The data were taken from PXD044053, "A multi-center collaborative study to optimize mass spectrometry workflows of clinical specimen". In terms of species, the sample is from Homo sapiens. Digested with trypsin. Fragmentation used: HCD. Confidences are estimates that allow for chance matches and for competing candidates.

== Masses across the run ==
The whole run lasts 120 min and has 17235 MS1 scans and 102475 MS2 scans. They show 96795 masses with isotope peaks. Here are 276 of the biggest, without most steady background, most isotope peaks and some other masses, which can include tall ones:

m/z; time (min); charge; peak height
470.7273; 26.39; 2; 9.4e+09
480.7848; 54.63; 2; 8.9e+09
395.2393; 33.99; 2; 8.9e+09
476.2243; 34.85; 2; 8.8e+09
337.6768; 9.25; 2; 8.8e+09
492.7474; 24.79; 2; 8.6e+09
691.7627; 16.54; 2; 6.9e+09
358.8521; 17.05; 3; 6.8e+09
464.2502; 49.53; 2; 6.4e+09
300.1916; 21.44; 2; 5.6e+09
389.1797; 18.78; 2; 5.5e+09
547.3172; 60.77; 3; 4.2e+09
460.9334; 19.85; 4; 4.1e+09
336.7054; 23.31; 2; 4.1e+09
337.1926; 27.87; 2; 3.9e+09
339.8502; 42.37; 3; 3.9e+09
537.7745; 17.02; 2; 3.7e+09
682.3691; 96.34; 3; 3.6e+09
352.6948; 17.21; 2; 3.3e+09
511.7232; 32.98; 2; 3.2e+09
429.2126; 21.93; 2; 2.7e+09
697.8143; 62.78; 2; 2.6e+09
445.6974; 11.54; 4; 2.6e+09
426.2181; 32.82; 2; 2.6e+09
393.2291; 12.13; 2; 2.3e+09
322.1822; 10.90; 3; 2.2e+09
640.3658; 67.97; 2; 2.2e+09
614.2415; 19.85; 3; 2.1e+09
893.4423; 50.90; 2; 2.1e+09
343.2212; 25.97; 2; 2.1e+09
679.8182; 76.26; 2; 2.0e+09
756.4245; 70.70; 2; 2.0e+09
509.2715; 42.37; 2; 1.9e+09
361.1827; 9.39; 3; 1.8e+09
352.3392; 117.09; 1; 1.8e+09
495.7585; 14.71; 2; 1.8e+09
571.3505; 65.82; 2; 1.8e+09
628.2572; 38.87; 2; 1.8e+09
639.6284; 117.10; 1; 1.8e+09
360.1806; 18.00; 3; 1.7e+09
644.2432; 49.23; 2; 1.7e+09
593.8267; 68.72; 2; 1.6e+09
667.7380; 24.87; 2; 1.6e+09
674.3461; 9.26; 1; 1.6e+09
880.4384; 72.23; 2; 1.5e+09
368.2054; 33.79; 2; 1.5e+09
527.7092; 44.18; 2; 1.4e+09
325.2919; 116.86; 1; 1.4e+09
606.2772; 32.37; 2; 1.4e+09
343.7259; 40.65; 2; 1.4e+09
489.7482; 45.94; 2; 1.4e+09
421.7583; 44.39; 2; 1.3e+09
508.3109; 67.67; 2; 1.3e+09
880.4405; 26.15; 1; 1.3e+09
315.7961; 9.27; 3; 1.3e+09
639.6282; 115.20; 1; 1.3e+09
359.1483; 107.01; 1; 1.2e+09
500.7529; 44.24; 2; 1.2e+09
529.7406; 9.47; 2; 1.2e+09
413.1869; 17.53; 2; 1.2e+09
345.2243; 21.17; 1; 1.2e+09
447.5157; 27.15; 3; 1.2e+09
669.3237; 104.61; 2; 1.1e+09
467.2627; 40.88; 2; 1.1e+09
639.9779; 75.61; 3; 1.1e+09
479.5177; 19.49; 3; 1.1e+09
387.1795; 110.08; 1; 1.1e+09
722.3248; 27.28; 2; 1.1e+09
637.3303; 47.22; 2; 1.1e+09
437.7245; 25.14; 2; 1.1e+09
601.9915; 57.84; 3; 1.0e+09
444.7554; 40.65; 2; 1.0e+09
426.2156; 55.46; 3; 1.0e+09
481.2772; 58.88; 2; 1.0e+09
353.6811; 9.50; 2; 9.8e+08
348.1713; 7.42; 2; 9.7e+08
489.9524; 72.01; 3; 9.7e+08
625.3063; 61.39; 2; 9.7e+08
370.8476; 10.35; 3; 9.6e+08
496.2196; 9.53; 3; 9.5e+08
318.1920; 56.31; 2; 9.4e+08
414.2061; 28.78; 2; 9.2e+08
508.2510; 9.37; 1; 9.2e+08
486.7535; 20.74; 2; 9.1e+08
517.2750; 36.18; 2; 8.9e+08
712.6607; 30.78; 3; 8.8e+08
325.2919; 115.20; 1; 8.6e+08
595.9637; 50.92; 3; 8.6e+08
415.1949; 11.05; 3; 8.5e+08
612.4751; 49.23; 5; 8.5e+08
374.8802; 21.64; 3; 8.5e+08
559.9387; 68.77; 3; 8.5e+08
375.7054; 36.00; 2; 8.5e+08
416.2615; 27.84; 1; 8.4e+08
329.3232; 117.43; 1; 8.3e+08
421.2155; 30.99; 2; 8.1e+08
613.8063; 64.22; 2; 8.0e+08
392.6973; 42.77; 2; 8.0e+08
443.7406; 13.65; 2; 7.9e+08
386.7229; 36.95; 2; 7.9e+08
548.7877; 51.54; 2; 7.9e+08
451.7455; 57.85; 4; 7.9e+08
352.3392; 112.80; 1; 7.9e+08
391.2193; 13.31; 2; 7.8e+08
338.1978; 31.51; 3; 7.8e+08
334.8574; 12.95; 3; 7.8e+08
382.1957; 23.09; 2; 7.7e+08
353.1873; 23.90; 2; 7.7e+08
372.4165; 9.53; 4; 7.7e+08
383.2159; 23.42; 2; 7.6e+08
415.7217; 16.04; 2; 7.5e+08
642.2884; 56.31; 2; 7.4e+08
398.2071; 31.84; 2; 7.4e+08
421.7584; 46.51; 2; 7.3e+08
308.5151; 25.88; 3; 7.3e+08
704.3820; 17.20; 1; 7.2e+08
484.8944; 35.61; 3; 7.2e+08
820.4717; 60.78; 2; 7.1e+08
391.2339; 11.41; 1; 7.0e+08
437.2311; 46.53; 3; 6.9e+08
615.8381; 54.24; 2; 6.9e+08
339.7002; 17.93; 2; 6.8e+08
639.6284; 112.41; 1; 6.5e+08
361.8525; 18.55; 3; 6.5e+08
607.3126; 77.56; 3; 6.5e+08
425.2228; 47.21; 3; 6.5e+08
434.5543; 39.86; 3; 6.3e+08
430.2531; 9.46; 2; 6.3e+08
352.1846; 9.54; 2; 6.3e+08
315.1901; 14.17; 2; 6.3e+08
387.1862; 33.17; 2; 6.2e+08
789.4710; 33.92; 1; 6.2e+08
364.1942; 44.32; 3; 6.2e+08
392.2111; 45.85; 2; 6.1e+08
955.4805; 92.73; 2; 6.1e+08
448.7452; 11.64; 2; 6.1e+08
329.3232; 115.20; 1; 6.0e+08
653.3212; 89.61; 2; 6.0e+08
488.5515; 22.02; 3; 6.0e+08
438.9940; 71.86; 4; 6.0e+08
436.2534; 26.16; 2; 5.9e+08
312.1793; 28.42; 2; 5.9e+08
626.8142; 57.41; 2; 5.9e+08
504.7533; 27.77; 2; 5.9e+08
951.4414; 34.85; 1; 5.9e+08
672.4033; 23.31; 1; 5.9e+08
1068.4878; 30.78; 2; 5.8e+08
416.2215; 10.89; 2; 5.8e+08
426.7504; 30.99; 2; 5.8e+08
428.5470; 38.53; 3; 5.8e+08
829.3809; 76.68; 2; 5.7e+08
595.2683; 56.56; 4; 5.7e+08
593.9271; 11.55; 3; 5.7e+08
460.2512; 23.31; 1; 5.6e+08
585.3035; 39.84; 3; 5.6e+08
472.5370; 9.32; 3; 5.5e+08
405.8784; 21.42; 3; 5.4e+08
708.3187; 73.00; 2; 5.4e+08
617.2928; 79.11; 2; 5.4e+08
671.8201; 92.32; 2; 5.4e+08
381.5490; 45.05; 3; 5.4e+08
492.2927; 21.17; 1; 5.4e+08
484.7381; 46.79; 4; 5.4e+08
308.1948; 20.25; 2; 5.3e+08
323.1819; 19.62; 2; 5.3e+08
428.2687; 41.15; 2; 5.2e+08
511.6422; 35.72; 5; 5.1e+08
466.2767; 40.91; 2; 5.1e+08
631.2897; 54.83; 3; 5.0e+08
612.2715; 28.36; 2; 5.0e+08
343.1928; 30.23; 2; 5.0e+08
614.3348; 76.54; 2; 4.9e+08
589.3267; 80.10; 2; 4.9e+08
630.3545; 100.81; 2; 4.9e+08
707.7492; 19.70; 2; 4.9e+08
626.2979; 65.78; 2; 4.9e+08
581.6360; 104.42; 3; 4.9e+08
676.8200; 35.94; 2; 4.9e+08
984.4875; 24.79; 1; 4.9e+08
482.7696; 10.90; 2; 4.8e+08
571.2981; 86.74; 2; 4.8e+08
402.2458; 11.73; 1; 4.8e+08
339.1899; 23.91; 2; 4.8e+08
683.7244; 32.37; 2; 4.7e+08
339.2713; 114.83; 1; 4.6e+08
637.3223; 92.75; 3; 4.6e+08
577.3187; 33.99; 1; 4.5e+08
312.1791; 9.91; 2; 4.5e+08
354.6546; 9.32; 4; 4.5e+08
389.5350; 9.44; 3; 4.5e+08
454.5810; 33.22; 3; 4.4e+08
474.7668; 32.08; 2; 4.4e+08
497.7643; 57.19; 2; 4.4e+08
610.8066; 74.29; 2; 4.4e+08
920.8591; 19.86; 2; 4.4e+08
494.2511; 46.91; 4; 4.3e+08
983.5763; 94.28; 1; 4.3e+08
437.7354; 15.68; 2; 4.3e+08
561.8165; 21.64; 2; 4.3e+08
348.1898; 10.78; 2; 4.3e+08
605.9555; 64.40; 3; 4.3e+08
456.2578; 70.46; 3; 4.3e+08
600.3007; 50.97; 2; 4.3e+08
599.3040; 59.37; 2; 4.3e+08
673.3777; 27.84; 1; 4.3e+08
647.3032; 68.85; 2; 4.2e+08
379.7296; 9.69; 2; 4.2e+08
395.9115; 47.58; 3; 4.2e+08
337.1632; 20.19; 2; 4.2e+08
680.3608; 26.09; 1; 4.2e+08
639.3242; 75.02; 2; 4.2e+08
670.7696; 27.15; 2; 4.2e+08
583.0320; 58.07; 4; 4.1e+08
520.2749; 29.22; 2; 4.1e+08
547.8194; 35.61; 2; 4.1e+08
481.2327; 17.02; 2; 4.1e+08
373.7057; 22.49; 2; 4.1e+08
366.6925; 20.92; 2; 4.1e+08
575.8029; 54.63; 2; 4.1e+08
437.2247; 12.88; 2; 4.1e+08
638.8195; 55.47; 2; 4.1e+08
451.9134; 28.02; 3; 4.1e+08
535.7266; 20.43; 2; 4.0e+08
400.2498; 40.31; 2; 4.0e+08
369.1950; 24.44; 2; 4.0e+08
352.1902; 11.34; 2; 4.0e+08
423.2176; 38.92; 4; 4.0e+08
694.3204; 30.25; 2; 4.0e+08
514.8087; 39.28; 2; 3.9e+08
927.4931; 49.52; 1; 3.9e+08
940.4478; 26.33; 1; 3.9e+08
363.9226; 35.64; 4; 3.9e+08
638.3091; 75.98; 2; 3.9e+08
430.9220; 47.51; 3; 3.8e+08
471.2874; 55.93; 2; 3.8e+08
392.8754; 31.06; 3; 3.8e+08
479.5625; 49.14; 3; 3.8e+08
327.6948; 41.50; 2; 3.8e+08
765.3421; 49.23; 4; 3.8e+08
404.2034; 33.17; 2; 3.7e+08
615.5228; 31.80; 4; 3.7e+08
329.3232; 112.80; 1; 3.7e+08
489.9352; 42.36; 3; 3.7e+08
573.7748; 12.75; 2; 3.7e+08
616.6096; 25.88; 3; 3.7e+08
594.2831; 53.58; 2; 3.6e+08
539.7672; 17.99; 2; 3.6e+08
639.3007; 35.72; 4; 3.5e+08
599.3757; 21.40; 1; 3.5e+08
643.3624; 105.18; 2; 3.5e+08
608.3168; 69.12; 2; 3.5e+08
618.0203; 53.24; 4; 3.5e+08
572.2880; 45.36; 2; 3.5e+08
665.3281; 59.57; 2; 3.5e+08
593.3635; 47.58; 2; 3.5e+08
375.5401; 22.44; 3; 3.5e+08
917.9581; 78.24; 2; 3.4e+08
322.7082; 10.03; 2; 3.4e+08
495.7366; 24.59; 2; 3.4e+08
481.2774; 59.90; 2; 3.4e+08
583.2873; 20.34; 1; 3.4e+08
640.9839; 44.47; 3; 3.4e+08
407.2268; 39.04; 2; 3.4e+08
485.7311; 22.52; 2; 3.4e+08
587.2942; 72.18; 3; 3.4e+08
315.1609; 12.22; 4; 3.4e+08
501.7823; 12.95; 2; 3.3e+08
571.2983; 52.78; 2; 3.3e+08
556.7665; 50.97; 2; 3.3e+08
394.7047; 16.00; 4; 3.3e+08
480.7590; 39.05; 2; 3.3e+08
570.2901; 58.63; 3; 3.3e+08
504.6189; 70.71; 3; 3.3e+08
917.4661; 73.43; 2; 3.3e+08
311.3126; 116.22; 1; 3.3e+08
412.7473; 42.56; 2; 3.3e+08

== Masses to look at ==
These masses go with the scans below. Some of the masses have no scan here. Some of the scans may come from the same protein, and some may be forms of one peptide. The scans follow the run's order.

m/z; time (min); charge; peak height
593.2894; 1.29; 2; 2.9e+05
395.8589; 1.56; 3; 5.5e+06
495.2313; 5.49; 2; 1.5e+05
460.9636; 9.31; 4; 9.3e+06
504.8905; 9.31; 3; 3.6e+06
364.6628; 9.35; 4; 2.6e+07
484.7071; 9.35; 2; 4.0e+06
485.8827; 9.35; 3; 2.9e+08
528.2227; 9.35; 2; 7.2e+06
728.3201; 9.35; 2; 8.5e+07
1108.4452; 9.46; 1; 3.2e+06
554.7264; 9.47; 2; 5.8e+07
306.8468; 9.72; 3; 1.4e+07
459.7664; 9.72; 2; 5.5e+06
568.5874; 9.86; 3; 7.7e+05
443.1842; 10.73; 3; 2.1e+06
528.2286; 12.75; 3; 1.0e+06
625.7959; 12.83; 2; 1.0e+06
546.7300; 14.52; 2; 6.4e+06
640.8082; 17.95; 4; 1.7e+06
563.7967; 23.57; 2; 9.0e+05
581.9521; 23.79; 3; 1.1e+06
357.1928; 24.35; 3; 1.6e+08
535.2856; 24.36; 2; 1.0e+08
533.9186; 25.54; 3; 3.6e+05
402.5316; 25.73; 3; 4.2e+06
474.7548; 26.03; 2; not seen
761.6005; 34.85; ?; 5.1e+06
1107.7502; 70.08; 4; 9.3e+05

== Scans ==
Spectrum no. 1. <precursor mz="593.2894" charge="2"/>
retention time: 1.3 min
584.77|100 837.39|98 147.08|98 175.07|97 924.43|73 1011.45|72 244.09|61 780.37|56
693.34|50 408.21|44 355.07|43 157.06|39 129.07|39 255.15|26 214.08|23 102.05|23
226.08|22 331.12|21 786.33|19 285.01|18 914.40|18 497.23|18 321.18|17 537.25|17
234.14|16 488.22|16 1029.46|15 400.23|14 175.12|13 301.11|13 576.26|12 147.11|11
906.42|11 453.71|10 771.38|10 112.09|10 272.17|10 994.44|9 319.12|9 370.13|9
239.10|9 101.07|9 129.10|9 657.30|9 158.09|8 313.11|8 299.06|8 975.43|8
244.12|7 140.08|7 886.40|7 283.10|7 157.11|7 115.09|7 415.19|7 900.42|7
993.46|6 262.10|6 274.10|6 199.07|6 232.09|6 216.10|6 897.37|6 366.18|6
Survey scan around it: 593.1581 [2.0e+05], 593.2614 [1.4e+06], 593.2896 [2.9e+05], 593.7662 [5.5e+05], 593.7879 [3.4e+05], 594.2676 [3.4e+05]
Peak labels: 175.12 y1, 272.17 y2, 400.23 y3, 771.38 y6, 900.42 y7, 1029.46 y8, 415.19 b3, 657.30 b5, 786.33 b6, 914.40 b7, 1011.45 b8, 157.11 y1-18, 158.09 y1-17, 255.15 y2-17, 897.37 b7-17, 994.44 b8-17, 497.23 b8-18^2+, 886.40 a7, 584.77 prec-17^2+, 101.07 immonium Q, 102.05 immonium E, 112.09 immonium R-17
Leading candidate: REENQEQPR [fairly high]

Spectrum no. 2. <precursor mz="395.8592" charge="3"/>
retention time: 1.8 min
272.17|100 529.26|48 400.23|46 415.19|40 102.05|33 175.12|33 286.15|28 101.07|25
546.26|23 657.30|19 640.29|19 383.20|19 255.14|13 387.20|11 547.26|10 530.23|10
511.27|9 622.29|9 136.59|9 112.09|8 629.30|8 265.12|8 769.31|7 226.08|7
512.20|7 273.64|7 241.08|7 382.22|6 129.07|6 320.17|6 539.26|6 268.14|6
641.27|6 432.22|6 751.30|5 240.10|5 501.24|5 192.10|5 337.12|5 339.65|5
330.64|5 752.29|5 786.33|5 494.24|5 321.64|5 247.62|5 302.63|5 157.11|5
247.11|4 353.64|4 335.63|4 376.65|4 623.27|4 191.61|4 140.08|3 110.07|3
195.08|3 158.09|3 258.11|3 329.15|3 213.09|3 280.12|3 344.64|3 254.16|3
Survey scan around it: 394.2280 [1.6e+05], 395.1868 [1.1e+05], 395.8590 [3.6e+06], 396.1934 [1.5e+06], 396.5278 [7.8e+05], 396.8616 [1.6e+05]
The same neutral mass as scan 1, in a different charge state. The peaks in common include that scan's b3, b5, b6, y1, y2 and y3.
Peak labels: 175.12 y1, 272.17 y2, 136.59 y2^2+, 400.23 y3, 286.15 b2, 415.19 b3, 265.12 b4^2+, 657.30 b5, 329.15 b5^2+, 786.33 b6, 157.11 y1-18, 158.09 y1-17, 254.16 y2-18, 255.14 y2-17, 382.22 y3-18, 383.20 y3-17, 192.10 y3-17^2+, 511.27 y4-18, 320.17 y5-18^2+, 268.14 b2-18, 769.31 b6-17, 387.20 a3, 629.30 a5, 240.10 internal QE-18, 258.11 internal QE, 101.07 immonium Q, 102.05 immonium E, 112.09 immonium R-17
Leading candidate: REENQEQPR [high]

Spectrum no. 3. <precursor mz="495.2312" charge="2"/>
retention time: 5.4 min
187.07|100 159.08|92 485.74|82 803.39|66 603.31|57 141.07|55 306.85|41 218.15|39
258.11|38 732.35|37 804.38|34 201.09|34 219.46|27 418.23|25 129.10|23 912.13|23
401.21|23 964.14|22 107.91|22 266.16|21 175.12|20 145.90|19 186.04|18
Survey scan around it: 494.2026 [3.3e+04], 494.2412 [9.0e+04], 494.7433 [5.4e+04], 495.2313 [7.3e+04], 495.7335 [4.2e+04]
Peak labels: 218.15 y2, 418.23 y4, 603.31 y6, 732.35 y7, 803.39 y8, 187.07 b2, 258.11 b3, 129.10 y1-18, 159.08 a2, 201.09 internal EA
Leading candidate: GEAEGQAEAK [high]

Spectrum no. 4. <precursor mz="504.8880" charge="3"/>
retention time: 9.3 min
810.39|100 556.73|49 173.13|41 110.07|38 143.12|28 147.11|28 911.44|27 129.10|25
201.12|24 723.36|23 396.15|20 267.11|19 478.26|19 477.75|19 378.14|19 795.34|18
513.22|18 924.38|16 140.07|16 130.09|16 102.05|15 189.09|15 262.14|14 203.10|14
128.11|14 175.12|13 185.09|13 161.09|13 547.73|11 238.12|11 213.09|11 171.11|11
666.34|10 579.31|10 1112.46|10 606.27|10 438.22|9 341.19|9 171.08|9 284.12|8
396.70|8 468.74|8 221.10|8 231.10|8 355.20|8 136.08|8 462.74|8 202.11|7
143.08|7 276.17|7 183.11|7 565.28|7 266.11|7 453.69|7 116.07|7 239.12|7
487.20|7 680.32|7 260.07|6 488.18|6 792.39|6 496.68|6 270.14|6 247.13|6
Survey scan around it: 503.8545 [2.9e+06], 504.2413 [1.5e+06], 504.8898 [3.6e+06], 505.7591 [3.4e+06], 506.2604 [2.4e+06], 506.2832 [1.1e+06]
Peak labels: 147.11 y1, 341.19 y2, 478.26 y3, 565.28 y4, 680.32 y5, 795.34 y6, 924.38 y7, 513.22 y8^2+, 1112.46 y9, 556.73 y9^2+, 606.27 y10^2+, 231.10 b2, 129.10 y1-18, 130.09 y1-17, 453.69 y7-18^2+, 547.73 y9-18^2+, 213.09 b2-18, 284.12 b3-18, 102.05 a1, 203.10 a2, 110.07 immonium H
Leading candidate: ETAVSTEDDSHH(+57.02)K [medium]

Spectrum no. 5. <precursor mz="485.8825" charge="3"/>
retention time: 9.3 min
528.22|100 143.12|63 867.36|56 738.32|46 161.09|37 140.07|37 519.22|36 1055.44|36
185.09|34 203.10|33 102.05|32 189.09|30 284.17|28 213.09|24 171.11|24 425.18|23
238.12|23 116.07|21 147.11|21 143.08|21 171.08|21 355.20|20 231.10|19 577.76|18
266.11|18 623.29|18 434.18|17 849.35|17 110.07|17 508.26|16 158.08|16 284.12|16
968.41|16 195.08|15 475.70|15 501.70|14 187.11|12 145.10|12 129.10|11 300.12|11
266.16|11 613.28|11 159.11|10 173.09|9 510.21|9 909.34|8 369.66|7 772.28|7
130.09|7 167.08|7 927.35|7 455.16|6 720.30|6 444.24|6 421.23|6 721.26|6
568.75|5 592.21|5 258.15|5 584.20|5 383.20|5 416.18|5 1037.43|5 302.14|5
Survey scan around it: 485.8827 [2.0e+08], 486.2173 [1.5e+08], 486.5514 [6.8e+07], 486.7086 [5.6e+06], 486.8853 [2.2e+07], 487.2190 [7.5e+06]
Peak labels: 147.11 y1, 284.17 y2, 421.23 y3, 508.26 y4, 623.29 y5, 738.32 y6, 369.66 y6^2+, 867.36 y7, 434.18 y7^2+, 968.41 y8, 1055.44 y9, 528.22 y9^2+, 577.76 y10^2+, 613.28 y11^2+, 231.10 b2, 302.14 b3, 129.10 y1-18, 130.09 y1-17, 720.30 y6-18, 849.35 y7-18, 425.18 y7-18^2+, 475.70 y8-18^2+, 1037.43 y9-18, 519.22 y9-18^2+, 568.75 y10-18^2+, 213.09 b2-18, 284.12 b3-18, 383.20 b4-18, 102.05 a1, 203.10 a2, 143.12 internal AV-28, 145.10 internal TA-28, 159.11 internal VS-28, 161.09 internal ST-28, 171.08 internal ST-18, 171.11 internal AV, 173.09 internal TA, 187.11 internal VS, 189.09 internal ST, 258.15 internal AVS, 110.07 immonium H
Leading candidate: ETAVSTEDDSHHK [high]

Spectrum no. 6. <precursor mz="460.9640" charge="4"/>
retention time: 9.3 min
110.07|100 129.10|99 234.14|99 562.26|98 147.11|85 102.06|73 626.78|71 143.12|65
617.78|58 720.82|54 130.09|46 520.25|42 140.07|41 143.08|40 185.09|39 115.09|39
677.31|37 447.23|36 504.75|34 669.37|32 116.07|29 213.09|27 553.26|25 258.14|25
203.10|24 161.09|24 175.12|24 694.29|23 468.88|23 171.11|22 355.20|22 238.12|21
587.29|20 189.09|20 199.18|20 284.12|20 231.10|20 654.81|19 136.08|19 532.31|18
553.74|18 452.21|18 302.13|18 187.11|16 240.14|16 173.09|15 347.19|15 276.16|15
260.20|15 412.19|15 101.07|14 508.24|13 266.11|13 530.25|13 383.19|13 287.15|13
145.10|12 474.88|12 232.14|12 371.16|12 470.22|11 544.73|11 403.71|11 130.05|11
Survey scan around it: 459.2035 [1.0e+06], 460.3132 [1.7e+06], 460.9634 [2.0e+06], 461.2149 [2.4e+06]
Against scan 5, the neutral mass is about 385.20 Da heavier. Recurring here: that scan's b2, b3 and y1. Shifted by that mass, divided by the ion's charge: that scan's y2 to 669.37 (y5 here), y6^2+ to 562.26 (y9^2+ here), y7^2+ to 626.78 (y10^2+ here), y9^2+ to 720.82 (y12^2+ here).
Peak labels: 147.11 y1, 347.19 y3, 532.31 y4, 669.37 y5, 403.71 y6^2+, 447.23 y7^2+, 504.75 y8^2+, 562.26 y9^2+, 626.78 y10^2+, 677.31 y11^2+, 720.82 y12^2+, 231.10 b2, 302.13 b3, 129.10 y1-18, 130.09 y1-17, 258.14 y2-18, 553.26 y9-18^2+, 553.74 y9-17^2+, 617.78 y10-18^2+, 213.09 b2-18, 284.12 b3-18, 383.19 b4-18, 470.22 b5-18, 102.06 a1, 203.10 a2, 143.12 internal AV-28, 145.10 internal TA-28, 161.09 internal ST-28, 171.11 internal AV, 173.09 internal TA, 187.11 internal VS, 189.09 internal ST, 110.07 immonium H
Leading candidate: ETAVSTEDDSHHK(+57.02)AEK [medium]; else ETAVSTEDDSHH(+57.02)KAEK [very low]
The doubt is over which residue is modified.

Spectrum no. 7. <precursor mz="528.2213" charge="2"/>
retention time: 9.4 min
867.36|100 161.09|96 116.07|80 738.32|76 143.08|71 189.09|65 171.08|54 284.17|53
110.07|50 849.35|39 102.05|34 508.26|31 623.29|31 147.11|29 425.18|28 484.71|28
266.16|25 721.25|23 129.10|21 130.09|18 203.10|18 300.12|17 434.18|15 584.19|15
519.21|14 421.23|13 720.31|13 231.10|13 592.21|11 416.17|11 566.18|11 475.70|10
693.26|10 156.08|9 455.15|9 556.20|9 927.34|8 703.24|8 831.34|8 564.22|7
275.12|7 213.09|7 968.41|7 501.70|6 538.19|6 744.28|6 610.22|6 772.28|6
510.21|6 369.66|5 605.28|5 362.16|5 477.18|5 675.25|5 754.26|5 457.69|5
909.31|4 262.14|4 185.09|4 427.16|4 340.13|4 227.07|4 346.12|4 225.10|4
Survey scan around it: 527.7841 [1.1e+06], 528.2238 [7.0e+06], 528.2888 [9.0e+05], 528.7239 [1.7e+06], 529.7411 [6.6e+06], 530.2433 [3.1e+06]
Compared with scan 5, this peptide measures about 400.20 Da lighter. The two peak together, so the shorter may have broken off the longer in the ion source. The peaks in common include scan 5's y3, y4, y5, y6, y6^2+, y7, y7^2+ and y8.
Peak labels: 147.11 y1, 284.17 y2, 421.23 y3, 508.26 y4, 623.29 y5, 738.32 y6, 369.66 y6^2+, 867.36 y7, 434.18 y7^2+, 968.41 y8, 484.71 y8^2+, 189.09 b2, 772.28 b7, 129.10 y1-18, 130.09 y1-17, 266.16 y2-18, 605.28 y5-18, 720.31 y6-18, 849.35 y7-18, 425.18 y7-18^2+, 475.70 y8-18^2+, 171.08 b2-18, 300.12 b3-18, 754.26 b7-18, 161.09 a2, 744.28 a7, 519.21 prec-18^2+, 203.10 internal TE-28, 213.09 internal TE-18, 225.10 internal SH, 231.10 internal TE, 275.12 internal HH, 340.13 internal DSH, 346.12 internal TED, 362.16 internal SHH, 455.15 internal DDSH, 477.18 internal DSHH, 102.05 immonium E, 110.07 immonium H
Leading candidate: STEDDSHHK [high]

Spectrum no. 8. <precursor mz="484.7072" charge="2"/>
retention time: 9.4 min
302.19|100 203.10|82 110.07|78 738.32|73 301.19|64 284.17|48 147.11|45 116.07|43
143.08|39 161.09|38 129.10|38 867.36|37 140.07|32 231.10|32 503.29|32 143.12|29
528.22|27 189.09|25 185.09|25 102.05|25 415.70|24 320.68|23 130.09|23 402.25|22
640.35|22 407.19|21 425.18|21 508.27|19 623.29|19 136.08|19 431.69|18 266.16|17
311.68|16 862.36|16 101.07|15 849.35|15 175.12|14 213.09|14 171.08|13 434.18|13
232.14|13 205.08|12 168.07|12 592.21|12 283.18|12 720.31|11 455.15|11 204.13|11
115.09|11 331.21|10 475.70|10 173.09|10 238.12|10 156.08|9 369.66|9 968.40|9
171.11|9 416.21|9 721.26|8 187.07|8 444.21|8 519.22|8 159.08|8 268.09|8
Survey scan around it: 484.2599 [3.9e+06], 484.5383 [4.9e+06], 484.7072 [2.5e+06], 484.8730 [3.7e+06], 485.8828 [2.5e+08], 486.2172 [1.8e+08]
Against scan 7, this peptide measures about 87.03 Da lighter. Shared peaks include scan 7's y1, y2, y4, y5, y6, y6^2+, y7 and y7^2+.
Peak labels: 147.11 y1, 284.17 y2, 508.27 y4, 623.29 y5, 738.32 y6, 369.66 y6^2+, 867.36 y7, 434.18 y7^2+, 231.10 b2, 129.10 y1-18, 130.09 y1-17, 266.16 y2-18, 720.31 y6-18, 849.35 y7-18, 425.18 y7-18^2+, 213.09 b2-18, 203.10 a2, 475.70 prec-18^2+, 455.15 internal DDSH, 102.05 immonium E, 110.07 immonium H
Leading candidate: TEDDSHHK [high]

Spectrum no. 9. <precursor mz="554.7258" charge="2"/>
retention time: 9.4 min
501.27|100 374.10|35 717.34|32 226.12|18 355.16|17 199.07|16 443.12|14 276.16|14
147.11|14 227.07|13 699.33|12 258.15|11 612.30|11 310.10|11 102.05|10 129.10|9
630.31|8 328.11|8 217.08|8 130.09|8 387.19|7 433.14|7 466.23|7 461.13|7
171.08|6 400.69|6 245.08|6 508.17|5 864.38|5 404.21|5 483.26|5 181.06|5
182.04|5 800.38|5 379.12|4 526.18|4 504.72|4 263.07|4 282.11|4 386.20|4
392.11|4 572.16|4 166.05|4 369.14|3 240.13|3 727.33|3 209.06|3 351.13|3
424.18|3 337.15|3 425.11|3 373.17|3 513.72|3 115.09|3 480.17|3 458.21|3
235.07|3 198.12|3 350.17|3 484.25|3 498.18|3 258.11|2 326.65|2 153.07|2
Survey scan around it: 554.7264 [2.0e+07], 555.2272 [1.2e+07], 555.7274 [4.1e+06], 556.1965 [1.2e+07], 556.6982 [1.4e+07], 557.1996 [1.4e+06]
Peak labels: 147.11 y1, 276.16 y2, 404.21 y3, 501.27 y4, 630.31 y5, 717.34 y6, 864.38 y7, 245.08 b2, 392.11 b3, 129.10 y1-18, 130.09 y1-17, 258.15 y2-18, 386.20 y3-18, 387.19 y3-17, 483.26 y4-18, 612.30 y5-18, 699.33 y6-18, 350.17 y6-18^2+, 800.38 y7-64, 424.18 y7-17^2+, 227.07 b2-18, 328.11 b3-64, 374.10 b3-18, 461.13 b4-18, 102.05 a1, 217.08 a2, 198.12 internal PQ-28, 226.12 internal PQ, 235.07 internal M(+15.99)S, 258.11 internal QE, 263.07 internal DM(+15.99), 337.15 internal EPQ-18, 355.16 internal EPQ
Leading candidate: EDM(+15.99)SEPQEK [high]

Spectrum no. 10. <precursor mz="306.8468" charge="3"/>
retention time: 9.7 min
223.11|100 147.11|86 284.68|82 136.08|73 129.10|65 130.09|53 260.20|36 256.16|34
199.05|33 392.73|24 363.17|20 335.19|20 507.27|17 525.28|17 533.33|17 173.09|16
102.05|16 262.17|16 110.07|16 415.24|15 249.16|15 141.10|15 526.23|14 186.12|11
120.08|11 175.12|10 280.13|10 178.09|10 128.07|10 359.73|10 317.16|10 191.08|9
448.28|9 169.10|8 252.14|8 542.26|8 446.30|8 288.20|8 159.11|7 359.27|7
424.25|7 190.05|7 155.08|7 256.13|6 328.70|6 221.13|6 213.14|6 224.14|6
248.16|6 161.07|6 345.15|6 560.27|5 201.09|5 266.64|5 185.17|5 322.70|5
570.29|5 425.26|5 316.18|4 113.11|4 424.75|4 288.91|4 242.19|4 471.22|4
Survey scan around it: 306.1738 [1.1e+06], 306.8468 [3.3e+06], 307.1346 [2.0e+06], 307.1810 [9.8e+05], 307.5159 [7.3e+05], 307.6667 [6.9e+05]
Peak labels: 147.11 y1, 260.20 y2, 359.27 y3, 446.30 y4, 533.33 y5, 359.73 y6^2+, 424.25 y7^2+, 201.09 b2, 560.27 b5, 129.10 y1-18, 130.09 y1-17, 242.19 y2-18, 415.24 y7-18^2+, 542.26 b5-18, 173.09 a2, 102.05 immonium E
Leading candidate: AEK(+57.02)SSVLK [fairly high]

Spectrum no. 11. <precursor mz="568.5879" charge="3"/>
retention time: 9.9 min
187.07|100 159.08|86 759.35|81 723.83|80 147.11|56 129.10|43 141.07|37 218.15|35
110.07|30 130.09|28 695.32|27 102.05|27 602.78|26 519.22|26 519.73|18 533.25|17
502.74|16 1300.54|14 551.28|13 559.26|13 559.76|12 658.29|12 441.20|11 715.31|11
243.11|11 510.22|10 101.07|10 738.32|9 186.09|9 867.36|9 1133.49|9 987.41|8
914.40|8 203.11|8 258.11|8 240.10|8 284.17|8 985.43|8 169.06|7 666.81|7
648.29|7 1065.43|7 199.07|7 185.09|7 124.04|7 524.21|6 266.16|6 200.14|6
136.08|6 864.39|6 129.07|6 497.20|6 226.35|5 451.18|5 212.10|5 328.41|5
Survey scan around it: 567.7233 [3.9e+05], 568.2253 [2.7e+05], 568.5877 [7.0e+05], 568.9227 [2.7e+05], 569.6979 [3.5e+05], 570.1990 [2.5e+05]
Peak labels: 147.11 y1, 218.15 y2, 533.25 y5, 648.29 y6, 502.74 y9^2+, 1133.49 y10, 602.78 y11^2+, 666.81 y12^2+, 695.32 y13^2+, 723.83 y14^2+, 759.35 y15^2+, 187.07 b2, 258.11 b3, 129.10 y1-18, 130.09 y1-17, 200.14 y2-18, 658.29 y12-17^2+, 715.31 y14-17^2+, 169.06 b2-18, 240.10 b3-18, 519.73 b11-18^2+, 159.08 a2, 129.07 internal AG, 186.09 internal GQ, 243.11 internal GGQ, 101.07 immonium Q, 102.05 immonium E
Leading candidate: GEAGGQAEAREN(+0.98)GEEAK [fairly high]

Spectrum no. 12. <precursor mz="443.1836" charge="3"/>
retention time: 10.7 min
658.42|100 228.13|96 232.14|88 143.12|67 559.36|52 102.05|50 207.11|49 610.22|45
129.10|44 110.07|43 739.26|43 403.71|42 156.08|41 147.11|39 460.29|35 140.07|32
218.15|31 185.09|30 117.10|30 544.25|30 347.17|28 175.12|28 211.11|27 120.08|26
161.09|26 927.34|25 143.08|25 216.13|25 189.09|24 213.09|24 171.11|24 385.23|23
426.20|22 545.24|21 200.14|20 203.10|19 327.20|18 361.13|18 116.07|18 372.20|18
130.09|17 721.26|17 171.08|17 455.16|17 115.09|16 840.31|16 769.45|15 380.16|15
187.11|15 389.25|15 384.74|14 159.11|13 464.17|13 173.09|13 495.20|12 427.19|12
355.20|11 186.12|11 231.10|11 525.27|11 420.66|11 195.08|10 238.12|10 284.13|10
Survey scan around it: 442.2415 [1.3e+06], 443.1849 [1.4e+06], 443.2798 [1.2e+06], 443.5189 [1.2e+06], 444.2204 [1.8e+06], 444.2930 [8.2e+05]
Compared with scan 5, the neutral mass is about 128.10 Da lighter. The peaks in common include scan 5's b2. Shifted by that mass: that scan's y2 to 156.08 (y1 here), y4 to 380.16 (y3 here), y5 to 495.20 (y4 here), y6 to 610.22 (y5 here), y7 to 739.26 (y6 here).
Peak labels: 156.08 y1, 380.16 y3, 495.20 y4, 610.22 y5, 739.26 y6, 840.31 y7, 420.66 y7^2+, 927.34 y8, 464.17 y8^2+, 231.10 b2, 721.26 y6-18, 361.13 y6-18^2+, 455.16 y8-18^2+, 213.09 b2-18, 284.13 b3-18, 102.05 a1, 203.10 a2, 110.07 immonium H
Leading candidate: ETAVSTEDDSHH [high]

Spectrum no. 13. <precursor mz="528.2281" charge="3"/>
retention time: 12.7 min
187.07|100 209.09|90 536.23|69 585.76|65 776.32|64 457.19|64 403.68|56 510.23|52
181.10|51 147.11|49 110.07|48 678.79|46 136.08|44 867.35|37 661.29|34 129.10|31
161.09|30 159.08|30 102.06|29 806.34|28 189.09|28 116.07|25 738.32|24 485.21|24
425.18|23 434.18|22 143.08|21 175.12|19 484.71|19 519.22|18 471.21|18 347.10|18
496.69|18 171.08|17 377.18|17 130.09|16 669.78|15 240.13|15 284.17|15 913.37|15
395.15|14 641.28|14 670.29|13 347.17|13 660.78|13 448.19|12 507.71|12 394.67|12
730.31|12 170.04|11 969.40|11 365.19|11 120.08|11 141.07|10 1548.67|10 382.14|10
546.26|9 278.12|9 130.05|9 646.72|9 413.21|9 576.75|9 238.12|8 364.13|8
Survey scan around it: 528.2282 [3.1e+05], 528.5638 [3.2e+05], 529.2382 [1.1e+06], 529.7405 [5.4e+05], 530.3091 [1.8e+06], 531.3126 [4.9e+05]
Peak labels: 175.12 y1, 546.26 y4, 661.29 y5, 776.32 y6, 913.37 y7, 457.19 y7^2+, 507.71 y8^2+, 536.23 y9^2+, 585.76 y10^2+, 678.79 y12^2+, 485.21 y13^3+, 519.22 b10^2+, 448.19 y7-18^2+, 576.75 y10-18^2+, 641.28 y11-18^2+, 669.78 y12-18^2+, 209.09 b2-18, 395.15 b4-18, 102.06 a1, 110.07 immonium H
Leading candidate: EPGEVGTHN(+0.98)DNQER [high]

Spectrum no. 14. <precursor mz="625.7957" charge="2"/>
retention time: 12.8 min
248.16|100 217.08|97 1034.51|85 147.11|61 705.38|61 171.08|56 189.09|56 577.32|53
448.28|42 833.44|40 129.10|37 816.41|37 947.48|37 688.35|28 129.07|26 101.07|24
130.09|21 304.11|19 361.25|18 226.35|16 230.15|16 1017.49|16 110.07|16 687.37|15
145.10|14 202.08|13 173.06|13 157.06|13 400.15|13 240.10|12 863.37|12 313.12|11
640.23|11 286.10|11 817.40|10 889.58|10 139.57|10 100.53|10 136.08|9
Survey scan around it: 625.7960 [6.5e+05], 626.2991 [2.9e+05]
Peak labels: 147.11 y1, 248.16 y2, 361.25 y3, 448.28 y4, 577.32 y5, 705.38 y6, 833.44 y7, 947.48 y8, 1034.51 y9, 217.08 b2, 304.11 b3, 129.10 y1-18, 130.09 y1-17, 230.15 y2-18, 687.37 y6-18, 688.35 y6-17, 816.41 y7-17, 1017.49 y9-17, 286.10 b3-18, 400.15 b4-18, 189.09 a2, 202.08 internal SN, 101.07 immonium Q
Leading candidate: TDSNQQESITK [high]

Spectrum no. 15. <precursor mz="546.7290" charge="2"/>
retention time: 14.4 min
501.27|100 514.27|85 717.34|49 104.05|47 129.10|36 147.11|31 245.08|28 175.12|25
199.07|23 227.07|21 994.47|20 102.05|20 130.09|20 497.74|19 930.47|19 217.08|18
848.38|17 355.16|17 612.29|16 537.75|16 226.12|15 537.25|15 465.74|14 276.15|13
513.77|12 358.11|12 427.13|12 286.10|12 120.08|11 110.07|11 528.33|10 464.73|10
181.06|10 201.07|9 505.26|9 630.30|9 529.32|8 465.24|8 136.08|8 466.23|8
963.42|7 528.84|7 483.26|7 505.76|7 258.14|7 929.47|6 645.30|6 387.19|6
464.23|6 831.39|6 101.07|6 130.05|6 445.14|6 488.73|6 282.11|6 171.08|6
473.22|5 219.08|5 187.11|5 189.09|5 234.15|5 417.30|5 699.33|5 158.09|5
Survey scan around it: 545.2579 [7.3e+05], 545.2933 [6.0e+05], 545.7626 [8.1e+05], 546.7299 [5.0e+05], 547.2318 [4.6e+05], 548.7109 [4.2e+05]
Compared with scan 9, the neutral mass is about 15.99 Da lighter. Shared peaks include that scan's b2, y1, y2, y4, y5 and y6. Moved by the same mass: that scan's y7 to 848.38.
Peak labels: 147.11 y1, 276.15 y2, 501.27 y4, 630.30 y5, 717.34 y6, 848.38 y7, 963.42 y8, 245.08 b2, 129.10 y1-18, 130.09 y1-17, 258.14 y2-18, 387.19 y3-17, 483.26 y4-18, 612.29 y5-18, 699.33 y6-18, 227.07 b2-18, 358.11 b3-18, 445.14 b4-18, 102.05 a1, 217.08 a2, 201.07 internal MS-18, 219.08 internal MS, 226.12 internal PQ, 355.16 internal EPQ, 101.07 immonium Q, 104.05 immonium M
Leading candidate: EDMSEPQEK [high]

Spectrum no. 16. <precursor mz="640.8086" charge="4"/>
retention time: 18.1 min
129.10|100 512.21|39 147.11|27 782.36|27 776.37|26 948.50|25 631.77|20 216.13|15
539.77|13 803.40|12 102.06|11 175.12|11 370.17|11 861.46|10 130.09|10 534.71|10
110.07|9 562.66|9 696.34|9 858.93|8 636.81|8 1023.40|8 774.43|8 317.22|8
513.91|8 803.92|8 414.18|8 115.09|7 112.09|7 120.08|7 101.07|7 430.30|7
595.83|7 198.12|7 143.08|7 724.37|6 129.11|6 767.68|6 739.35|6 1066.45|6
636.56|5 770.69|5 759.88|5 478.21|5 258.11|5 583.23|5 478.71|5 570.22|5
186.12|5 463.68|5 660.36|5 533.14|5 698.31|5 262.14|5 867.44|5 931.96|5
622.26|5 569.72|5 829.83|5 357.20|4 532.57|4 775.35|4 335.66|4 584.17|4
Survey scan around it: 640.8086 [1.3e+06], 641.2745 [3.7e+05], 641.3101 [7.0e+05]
Peak labels: 147.11 y1, 317.22 y3, 430.30 y4, 774.43 y7, 861.46 y8, 948.50 y9, 595.83 y11^2+, 724.37 y13^2+, 759.88 y14^2+, 803.40 y15^2+, 867.44 y16^2+, 931.96 y17^2+, 696.34 y19^3+, 739.35 y20^3+, 782.36 y21^3+, 216.13 b2, 698.31 b6, 414.18 b7^2+, 478.21 b8^2+, 767.68 b21^3+, 129.10 y1-18, 130.09 y1-17, 858.93 y16-17^2+, 198.12 b2-18, 636.56 prec-17^4+, 101.07 immonium Q, 102.06 immonium E, 110.07 immonium H, 636.81 prec-17^4+ M+1
Leading candidate: SKEESHEQSAEQGK(+57.02)SSSQELGLK [medium]

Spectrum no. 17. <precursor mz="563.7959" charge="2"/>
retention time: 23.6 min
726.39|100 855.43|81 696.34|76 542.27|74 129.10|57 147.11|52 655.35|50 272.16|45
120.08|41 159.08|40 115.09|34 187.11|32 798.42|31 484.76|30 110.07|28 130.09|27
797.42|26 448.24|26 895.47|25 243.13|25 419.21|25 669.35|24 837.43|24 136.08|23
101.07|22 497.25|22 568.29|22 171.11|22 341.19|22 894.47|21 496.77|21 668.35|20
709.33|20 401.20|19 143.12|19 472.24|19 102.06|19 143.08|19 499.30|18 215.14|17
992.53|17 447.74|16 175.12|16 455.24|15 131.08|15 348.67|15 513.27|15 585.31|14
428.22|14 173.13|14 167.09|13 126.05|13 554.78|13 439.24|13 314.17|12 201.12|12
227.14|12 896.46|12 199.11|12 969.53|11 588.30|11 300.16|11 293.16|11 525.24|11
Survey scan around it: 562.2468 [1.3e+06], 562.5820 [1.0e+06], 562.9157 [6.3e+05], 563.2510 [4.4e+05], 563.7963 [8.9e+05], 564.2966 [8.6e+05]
Peak labels: 147.11 y1, 341.19 y2, 455.24 y3, 542.27 y4, 655.35 y5, 726.39 y6, 855.43 y7, 428.22 y7^2+, 484.76 y8^2+, 513.27 y9^2+, 159.08 b2, 272.16 b3, 401.20 b4, 472.24 b5, 129.10 y1-18, 130.09 y1-17, 525.24 y4-17, 837.43 y7-18, 419.21 y7-18^2+, 131.08 a2, 143.12 internal GL-28, 171.11 internal GL, 173.13 internal IS-28, 201.12 internal IS, 215.14 internal LE-28, 243.13 internal LE, 300.16 internal GLE, 314.17 internal LEA, 102.06 immonium E, 110.07 immonium H
Leading candidate: TGLEAISNH(+57.02)K [fairly high]

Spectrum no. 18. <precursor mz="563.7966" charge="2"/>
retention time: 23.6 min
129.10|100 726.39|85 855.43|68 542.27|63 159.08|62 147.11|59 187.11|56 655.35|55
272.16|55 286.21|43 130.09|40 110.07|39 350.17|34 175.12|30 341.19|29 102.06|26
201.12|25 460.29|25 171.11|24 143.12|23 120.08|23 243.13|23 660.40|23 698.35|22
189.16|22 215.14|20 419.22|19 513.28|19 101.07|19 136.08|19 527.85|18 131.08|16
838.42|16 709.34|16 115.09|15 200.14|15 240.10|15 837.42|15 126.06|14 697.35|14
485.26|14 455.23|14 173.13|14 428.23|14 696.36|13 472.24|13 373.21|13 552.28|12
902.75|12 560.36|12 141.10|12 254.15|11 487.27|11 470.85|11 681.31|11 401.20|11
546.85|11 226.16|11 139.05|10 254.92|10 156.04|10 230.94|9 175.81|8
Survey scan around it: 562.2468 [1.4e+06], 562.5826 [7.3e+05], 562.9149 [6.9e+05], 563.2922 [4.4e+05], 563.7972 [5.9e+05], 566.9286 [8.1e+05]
Same precursor as scan 17 and at about the same time. The peaks in common include that scan's y2, y3, y4, y5, y6, y7, y7^2+ and y9^2+.
Peak labels: 147.11 y1, 341.19 y2, 455.23 y3, 542.27 y4, 655.35 y5, 726.39 y6, 855.43 y7, 428.23 y7^2+, 513.28 y9^2+, 159.08 b2, 272.16 b3, 401.20 b4, 472.24 b5, 129.10 y1-18, 130.09 y1-17, 837.42 y7-18, 838.42 y7-17, 419.22 y7-18^2+, 254.15 b3-18, 131.08 a2, 373.21 a4, 143.12 internal GL-28, 171.11 internal GL, 173.13 internal IS-28, 201.12 internal IS, 215.14 internal LE-28, 243.13 internal LE, 102.06 immonium E, 110.07 immonium H
Leading candidate: TGLEAISNH(+57.02)K [fairly high]

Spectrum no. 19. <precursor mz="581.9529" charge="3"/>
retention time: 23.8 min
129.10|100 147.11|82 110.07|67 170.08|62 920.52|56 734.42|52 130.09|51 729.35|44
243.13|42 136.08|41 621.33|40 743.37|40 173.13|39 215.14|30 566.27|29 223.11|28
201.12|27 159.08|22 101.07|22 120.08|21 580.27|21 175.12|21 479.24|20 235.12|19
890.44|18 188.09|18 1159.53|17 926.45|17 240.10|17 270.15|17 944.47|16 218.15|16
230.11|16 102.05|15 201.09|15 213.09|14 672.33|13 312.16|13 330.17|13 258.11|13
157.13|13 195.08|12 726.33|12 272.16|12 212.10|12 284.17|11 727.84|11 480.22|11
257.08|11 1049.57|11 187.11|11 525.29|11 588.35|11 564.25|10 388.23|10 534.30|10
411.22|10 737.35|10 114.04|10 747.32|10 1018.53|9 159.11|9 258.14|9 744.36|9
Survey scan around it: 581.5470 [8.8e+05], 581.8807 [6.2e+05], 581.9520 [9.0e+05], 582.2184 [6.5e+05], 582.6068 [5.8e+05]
Peak labels: no ion series assigned
Leading candidate: unassigned

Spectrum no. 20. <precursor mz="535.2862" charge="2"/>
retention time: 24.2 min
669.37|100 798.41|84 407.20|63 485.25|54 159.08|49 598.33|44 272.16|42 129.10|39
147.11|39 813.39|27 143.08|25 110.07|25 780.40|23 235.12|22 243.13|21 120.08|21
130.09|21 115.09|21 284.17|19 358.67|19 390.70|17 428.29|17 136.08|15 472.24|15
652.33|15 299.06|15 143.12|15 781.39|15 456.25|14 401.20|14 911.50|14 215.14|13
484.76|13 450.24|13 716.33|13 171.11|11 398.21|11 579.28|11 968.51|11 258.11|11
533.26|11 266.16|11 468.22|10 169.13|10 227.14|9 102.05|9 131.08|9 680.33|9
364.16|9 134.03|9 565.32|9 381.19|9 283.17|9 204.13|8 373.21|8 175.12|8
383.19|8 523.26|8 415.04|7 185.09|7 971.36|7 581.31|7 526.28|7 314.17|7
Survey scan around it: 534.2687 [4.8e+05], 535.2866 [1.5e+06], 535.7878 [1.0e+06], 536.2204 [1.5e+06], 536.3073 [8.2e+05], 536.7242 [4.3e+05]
Against scan 17, this peptide measures about 57.02 Da lighter. Shared peaks include that scan's b2, b3, b4, b5 and y1. Moved by the same mass: that scan's y2 to 284.17, y3 to 398.21, y4 to 485.25, y5 to 598.33, y6 to 669.37.
Peak labels: 147.11 y1, 284.17 y2, 398.21 y3, 485.25 y4, 598.33 y5, 669.37 y6, 798.41 y7, 911.50 y8, 456.25 y8^2+, 968.51 y9, 484.76 y9^2+, 159.08 b2, 272.16 b3, 401.20 b4, 472.24 b5, 129.10 y1-18, 130.09 y1-17, 381.19 y3-17, 468.22 y4-17, 581.31 y5-17, 780.40 y7-18, 781.39 y7-17, 390.70 y7-18^2+, 383.19 b4-18, 131.08 a2, 373.21 a4, 526.28 prec-18^2+, 143.12 internal GL-28, 171.11 internal GL, 215.14 internal LE-28, 243.13 internal LE, 314.17 internal LEA, 102.05 immonium E, 110.07 immonium H
Leading candidate: TGLEAISNHK [high]

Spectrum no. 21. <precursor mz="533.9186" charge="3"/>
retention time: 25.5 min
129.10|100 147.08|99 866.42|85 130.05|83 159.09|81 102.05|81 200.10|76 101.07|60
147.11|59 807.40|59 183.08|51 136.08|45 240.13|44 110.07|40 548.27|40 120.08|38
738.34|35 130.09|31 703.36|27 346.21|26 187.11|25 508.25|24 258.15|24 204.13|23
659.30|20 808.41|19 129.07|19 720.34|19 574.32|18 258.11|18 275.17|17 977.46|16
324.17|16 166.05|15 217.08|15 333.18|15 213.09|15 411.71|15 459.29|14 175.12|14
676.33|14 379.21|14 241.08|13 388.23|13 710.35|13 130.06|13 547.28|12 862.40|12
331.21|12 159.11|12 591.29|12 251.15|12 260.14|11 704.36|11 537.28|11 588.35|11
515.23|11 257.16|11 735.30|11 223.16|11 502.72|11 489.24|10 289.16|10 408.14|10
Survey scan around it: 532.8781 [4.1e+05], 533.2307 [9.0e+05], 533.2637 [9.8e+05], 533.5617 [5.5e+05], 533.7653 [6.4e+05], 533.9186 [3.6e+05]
Peak labels: 147.11 y1, 204.13 y2, 333.18 y3, 548.27 y5, 676.33 y6, 862.40 y7, 251.15 b2, 379.21 b3, 508.25 b4, 738.34 b6, 129.10 y1-18, 130.09 y1-17, 187.11 y2-17, 659.30 y6-17, 591.29 b5-18, 720.34 b6-18, 223.16 a2, 710.35 a6, 101.07 immonium Q, 102.05 immonium E, 110.07 immonium H, 159.09 immonium W
Leading candidate: HIQETEWQSQEGK [high]
Apparently also in the isolation window: AQYEDIAQK (2+, m/z 533.26): 200.10 b2, 275.17 y2, 346.21 y3, 459.29 y4, 574.32 y5, 703.36 y6, 866.42 y7

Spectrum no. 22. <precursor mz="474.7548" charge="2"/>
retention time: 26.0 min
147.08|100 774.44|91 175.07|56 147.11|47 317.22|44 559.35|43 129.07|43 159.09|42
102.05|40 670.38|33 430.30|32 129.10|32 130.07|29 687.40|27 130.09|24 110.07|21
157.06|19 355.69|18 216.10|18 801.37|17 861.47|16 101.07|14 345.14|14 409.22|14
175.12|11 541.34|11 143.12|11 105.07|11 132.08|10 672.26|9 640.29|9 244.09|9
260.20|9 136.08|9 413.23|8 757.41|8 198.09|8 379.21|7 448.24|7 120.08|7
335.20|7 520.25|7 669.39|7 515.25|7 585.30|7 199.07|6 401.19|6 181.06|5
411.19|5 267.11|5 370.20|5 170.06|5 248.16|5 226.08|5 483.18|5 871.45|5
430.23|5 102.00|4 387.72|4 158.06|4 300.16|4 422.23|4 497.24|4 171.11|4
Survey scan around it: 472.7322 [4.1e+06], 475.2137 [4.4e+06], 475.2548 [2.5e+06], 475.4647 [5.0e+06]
Peak labels: 147.11 y1, 260.20 y2, 317.22 y3, 430.30 y4, 559.35 y5, 687.40 y6, 774.44 y7, 387.72 y7^2+, 861.47 y8, 175.07 b2, 129.10 y1-18, 130.09 y1-17, 541.34 y5-18, 669.39 y6-18, 670.38 y6-17, 335.20 y6-18^2+, 757.41 y7-17, 379.21 y7-17^2+, 422.23 y8-18^2+, 157.06 b2-18, 244.09 b3-18, 147.08 a2, 143.12 internal LG-28, 171.11 internal LG, 198.09 internal SQ-18, 216.10 internal SQ, 300.16 internal ELG, 345.14 internal SQE, 101.07 immonium Q, 102.05 immonium E
Leading candidate: SSSQELGLK [high]

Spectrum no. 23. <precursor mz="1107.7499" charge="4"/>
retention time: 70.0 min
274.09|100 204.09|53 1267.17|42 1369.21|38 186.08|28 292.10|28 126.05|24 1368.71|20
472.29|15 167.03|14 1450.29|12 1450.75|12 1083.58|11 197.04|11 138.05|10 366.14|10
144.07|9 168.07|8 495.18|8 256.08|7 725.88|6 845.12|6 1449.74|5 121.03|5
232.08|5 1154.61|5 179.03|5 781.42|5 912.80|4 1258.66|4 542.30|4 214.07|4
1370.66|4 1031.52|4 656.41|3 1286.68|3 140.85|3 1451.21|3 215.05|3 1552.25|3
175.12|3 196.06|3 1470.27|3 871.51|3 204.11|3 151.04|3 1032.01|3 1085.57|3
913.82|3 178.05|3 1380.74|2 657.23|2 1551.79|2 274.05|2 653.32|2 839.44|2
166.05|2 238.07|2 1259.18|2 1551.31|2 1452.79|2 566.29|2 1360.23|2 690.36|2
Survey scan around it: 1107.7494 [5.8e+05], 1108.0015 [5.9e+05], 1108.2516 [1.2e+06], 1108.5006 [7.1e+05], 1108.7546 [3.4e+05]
Peak labels: no ion series assigned
Leading candidate: none found

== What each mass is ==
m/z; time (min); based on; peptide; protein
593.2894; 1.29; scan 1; REENQEQPR; SPARCL1
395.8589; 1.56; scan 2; REENQEQPR; SPARCL1
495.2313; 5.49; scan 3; GEAEGQAEAK; CGREF1
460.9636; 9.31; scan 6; ETAVSTEDDSHHK(+57.02)AEK (site uncertain); SPARCL1
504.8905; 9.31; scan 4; ETAVSTEDDSHH(+57.02)K (uncertain); SPARCL1, if the peptide is right
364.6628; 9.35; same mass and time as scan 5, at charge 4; ETAVSTEDDSHHK; SPARCL1
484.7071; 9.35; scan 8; TEDDSHHK; SPARCL1
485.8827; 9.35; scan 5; ETAVSTEDDSHHK; SPARCL1
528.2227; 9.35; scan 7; STEDDSHHK; SPARCL1
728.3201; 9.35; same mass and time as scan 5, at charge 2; ETAVSTEDDSHHK; SPARCL1
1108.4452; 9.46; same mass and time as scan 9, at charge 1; EDM(+15.99)SEPQEK; SPARCL1
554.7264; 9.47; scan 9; EDM(+15.99)SEPQEK; SPARCL1
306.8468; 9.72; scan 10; AEK(+57.02)SSVLK; SPARCL1
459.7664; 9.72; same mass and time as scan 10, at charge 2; AEK(+57.02)SSVLK; SPARCL1
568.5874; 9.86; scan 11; GEAGGQAEAREN(+0.98)GEEAK; CGREF1
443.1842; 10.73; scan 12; ETAVSTEDDSHH; SPARCL1
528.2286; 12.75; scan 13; EPGEVGTHN(+0.98)DNQER; SPARCL1
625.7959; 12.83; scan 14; TDSNQQESITK; SPARCL1
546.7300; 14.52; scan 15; EDMSEPQEK; SPARCL1
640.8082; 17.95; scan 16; SKEESHEQSAEQGK(+57.02)SSSQELGLK (uncertain); SPARCL1, if the peptide is right
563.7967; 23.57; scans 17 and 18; TGLEAISNH(+57.02)K; SPARCL1
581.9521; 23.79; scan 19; unknown; -
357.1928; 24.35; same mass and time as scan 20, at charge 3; TGLEAISNHK; SPARCL1
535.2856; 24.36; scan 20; TGLEAISNHK; SPARCL1
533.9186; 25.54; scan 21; HIQETEWQSQEGK; SPARCL1
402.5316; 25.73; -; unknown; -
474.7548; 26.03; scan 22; SSSQELGLK; SPARCL1
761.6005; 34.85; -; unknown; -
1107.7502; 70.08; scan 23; unknown; -

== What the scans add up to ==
- Scans 1, 2, 5, 6, 7, 8, 9, 10, 12, 13, 14, 15, 17, 18, 20, 21 and 22: 13 peptides of SPARC-like protein 1 (SPARCL1, Q14515). These scans cover residues 55-75, 90-98, 124-132, 149-168, 207-220 and 287-309 of its 664 residues. Scans 4 and 16 may belong here too.
- Scans 3 and 11: 2 peptides of Cell growth regulator with EF hand domain protein 1 (CGREF1, Q99674). These scans cover residues 223-232 and 274-290 of its 318 residues.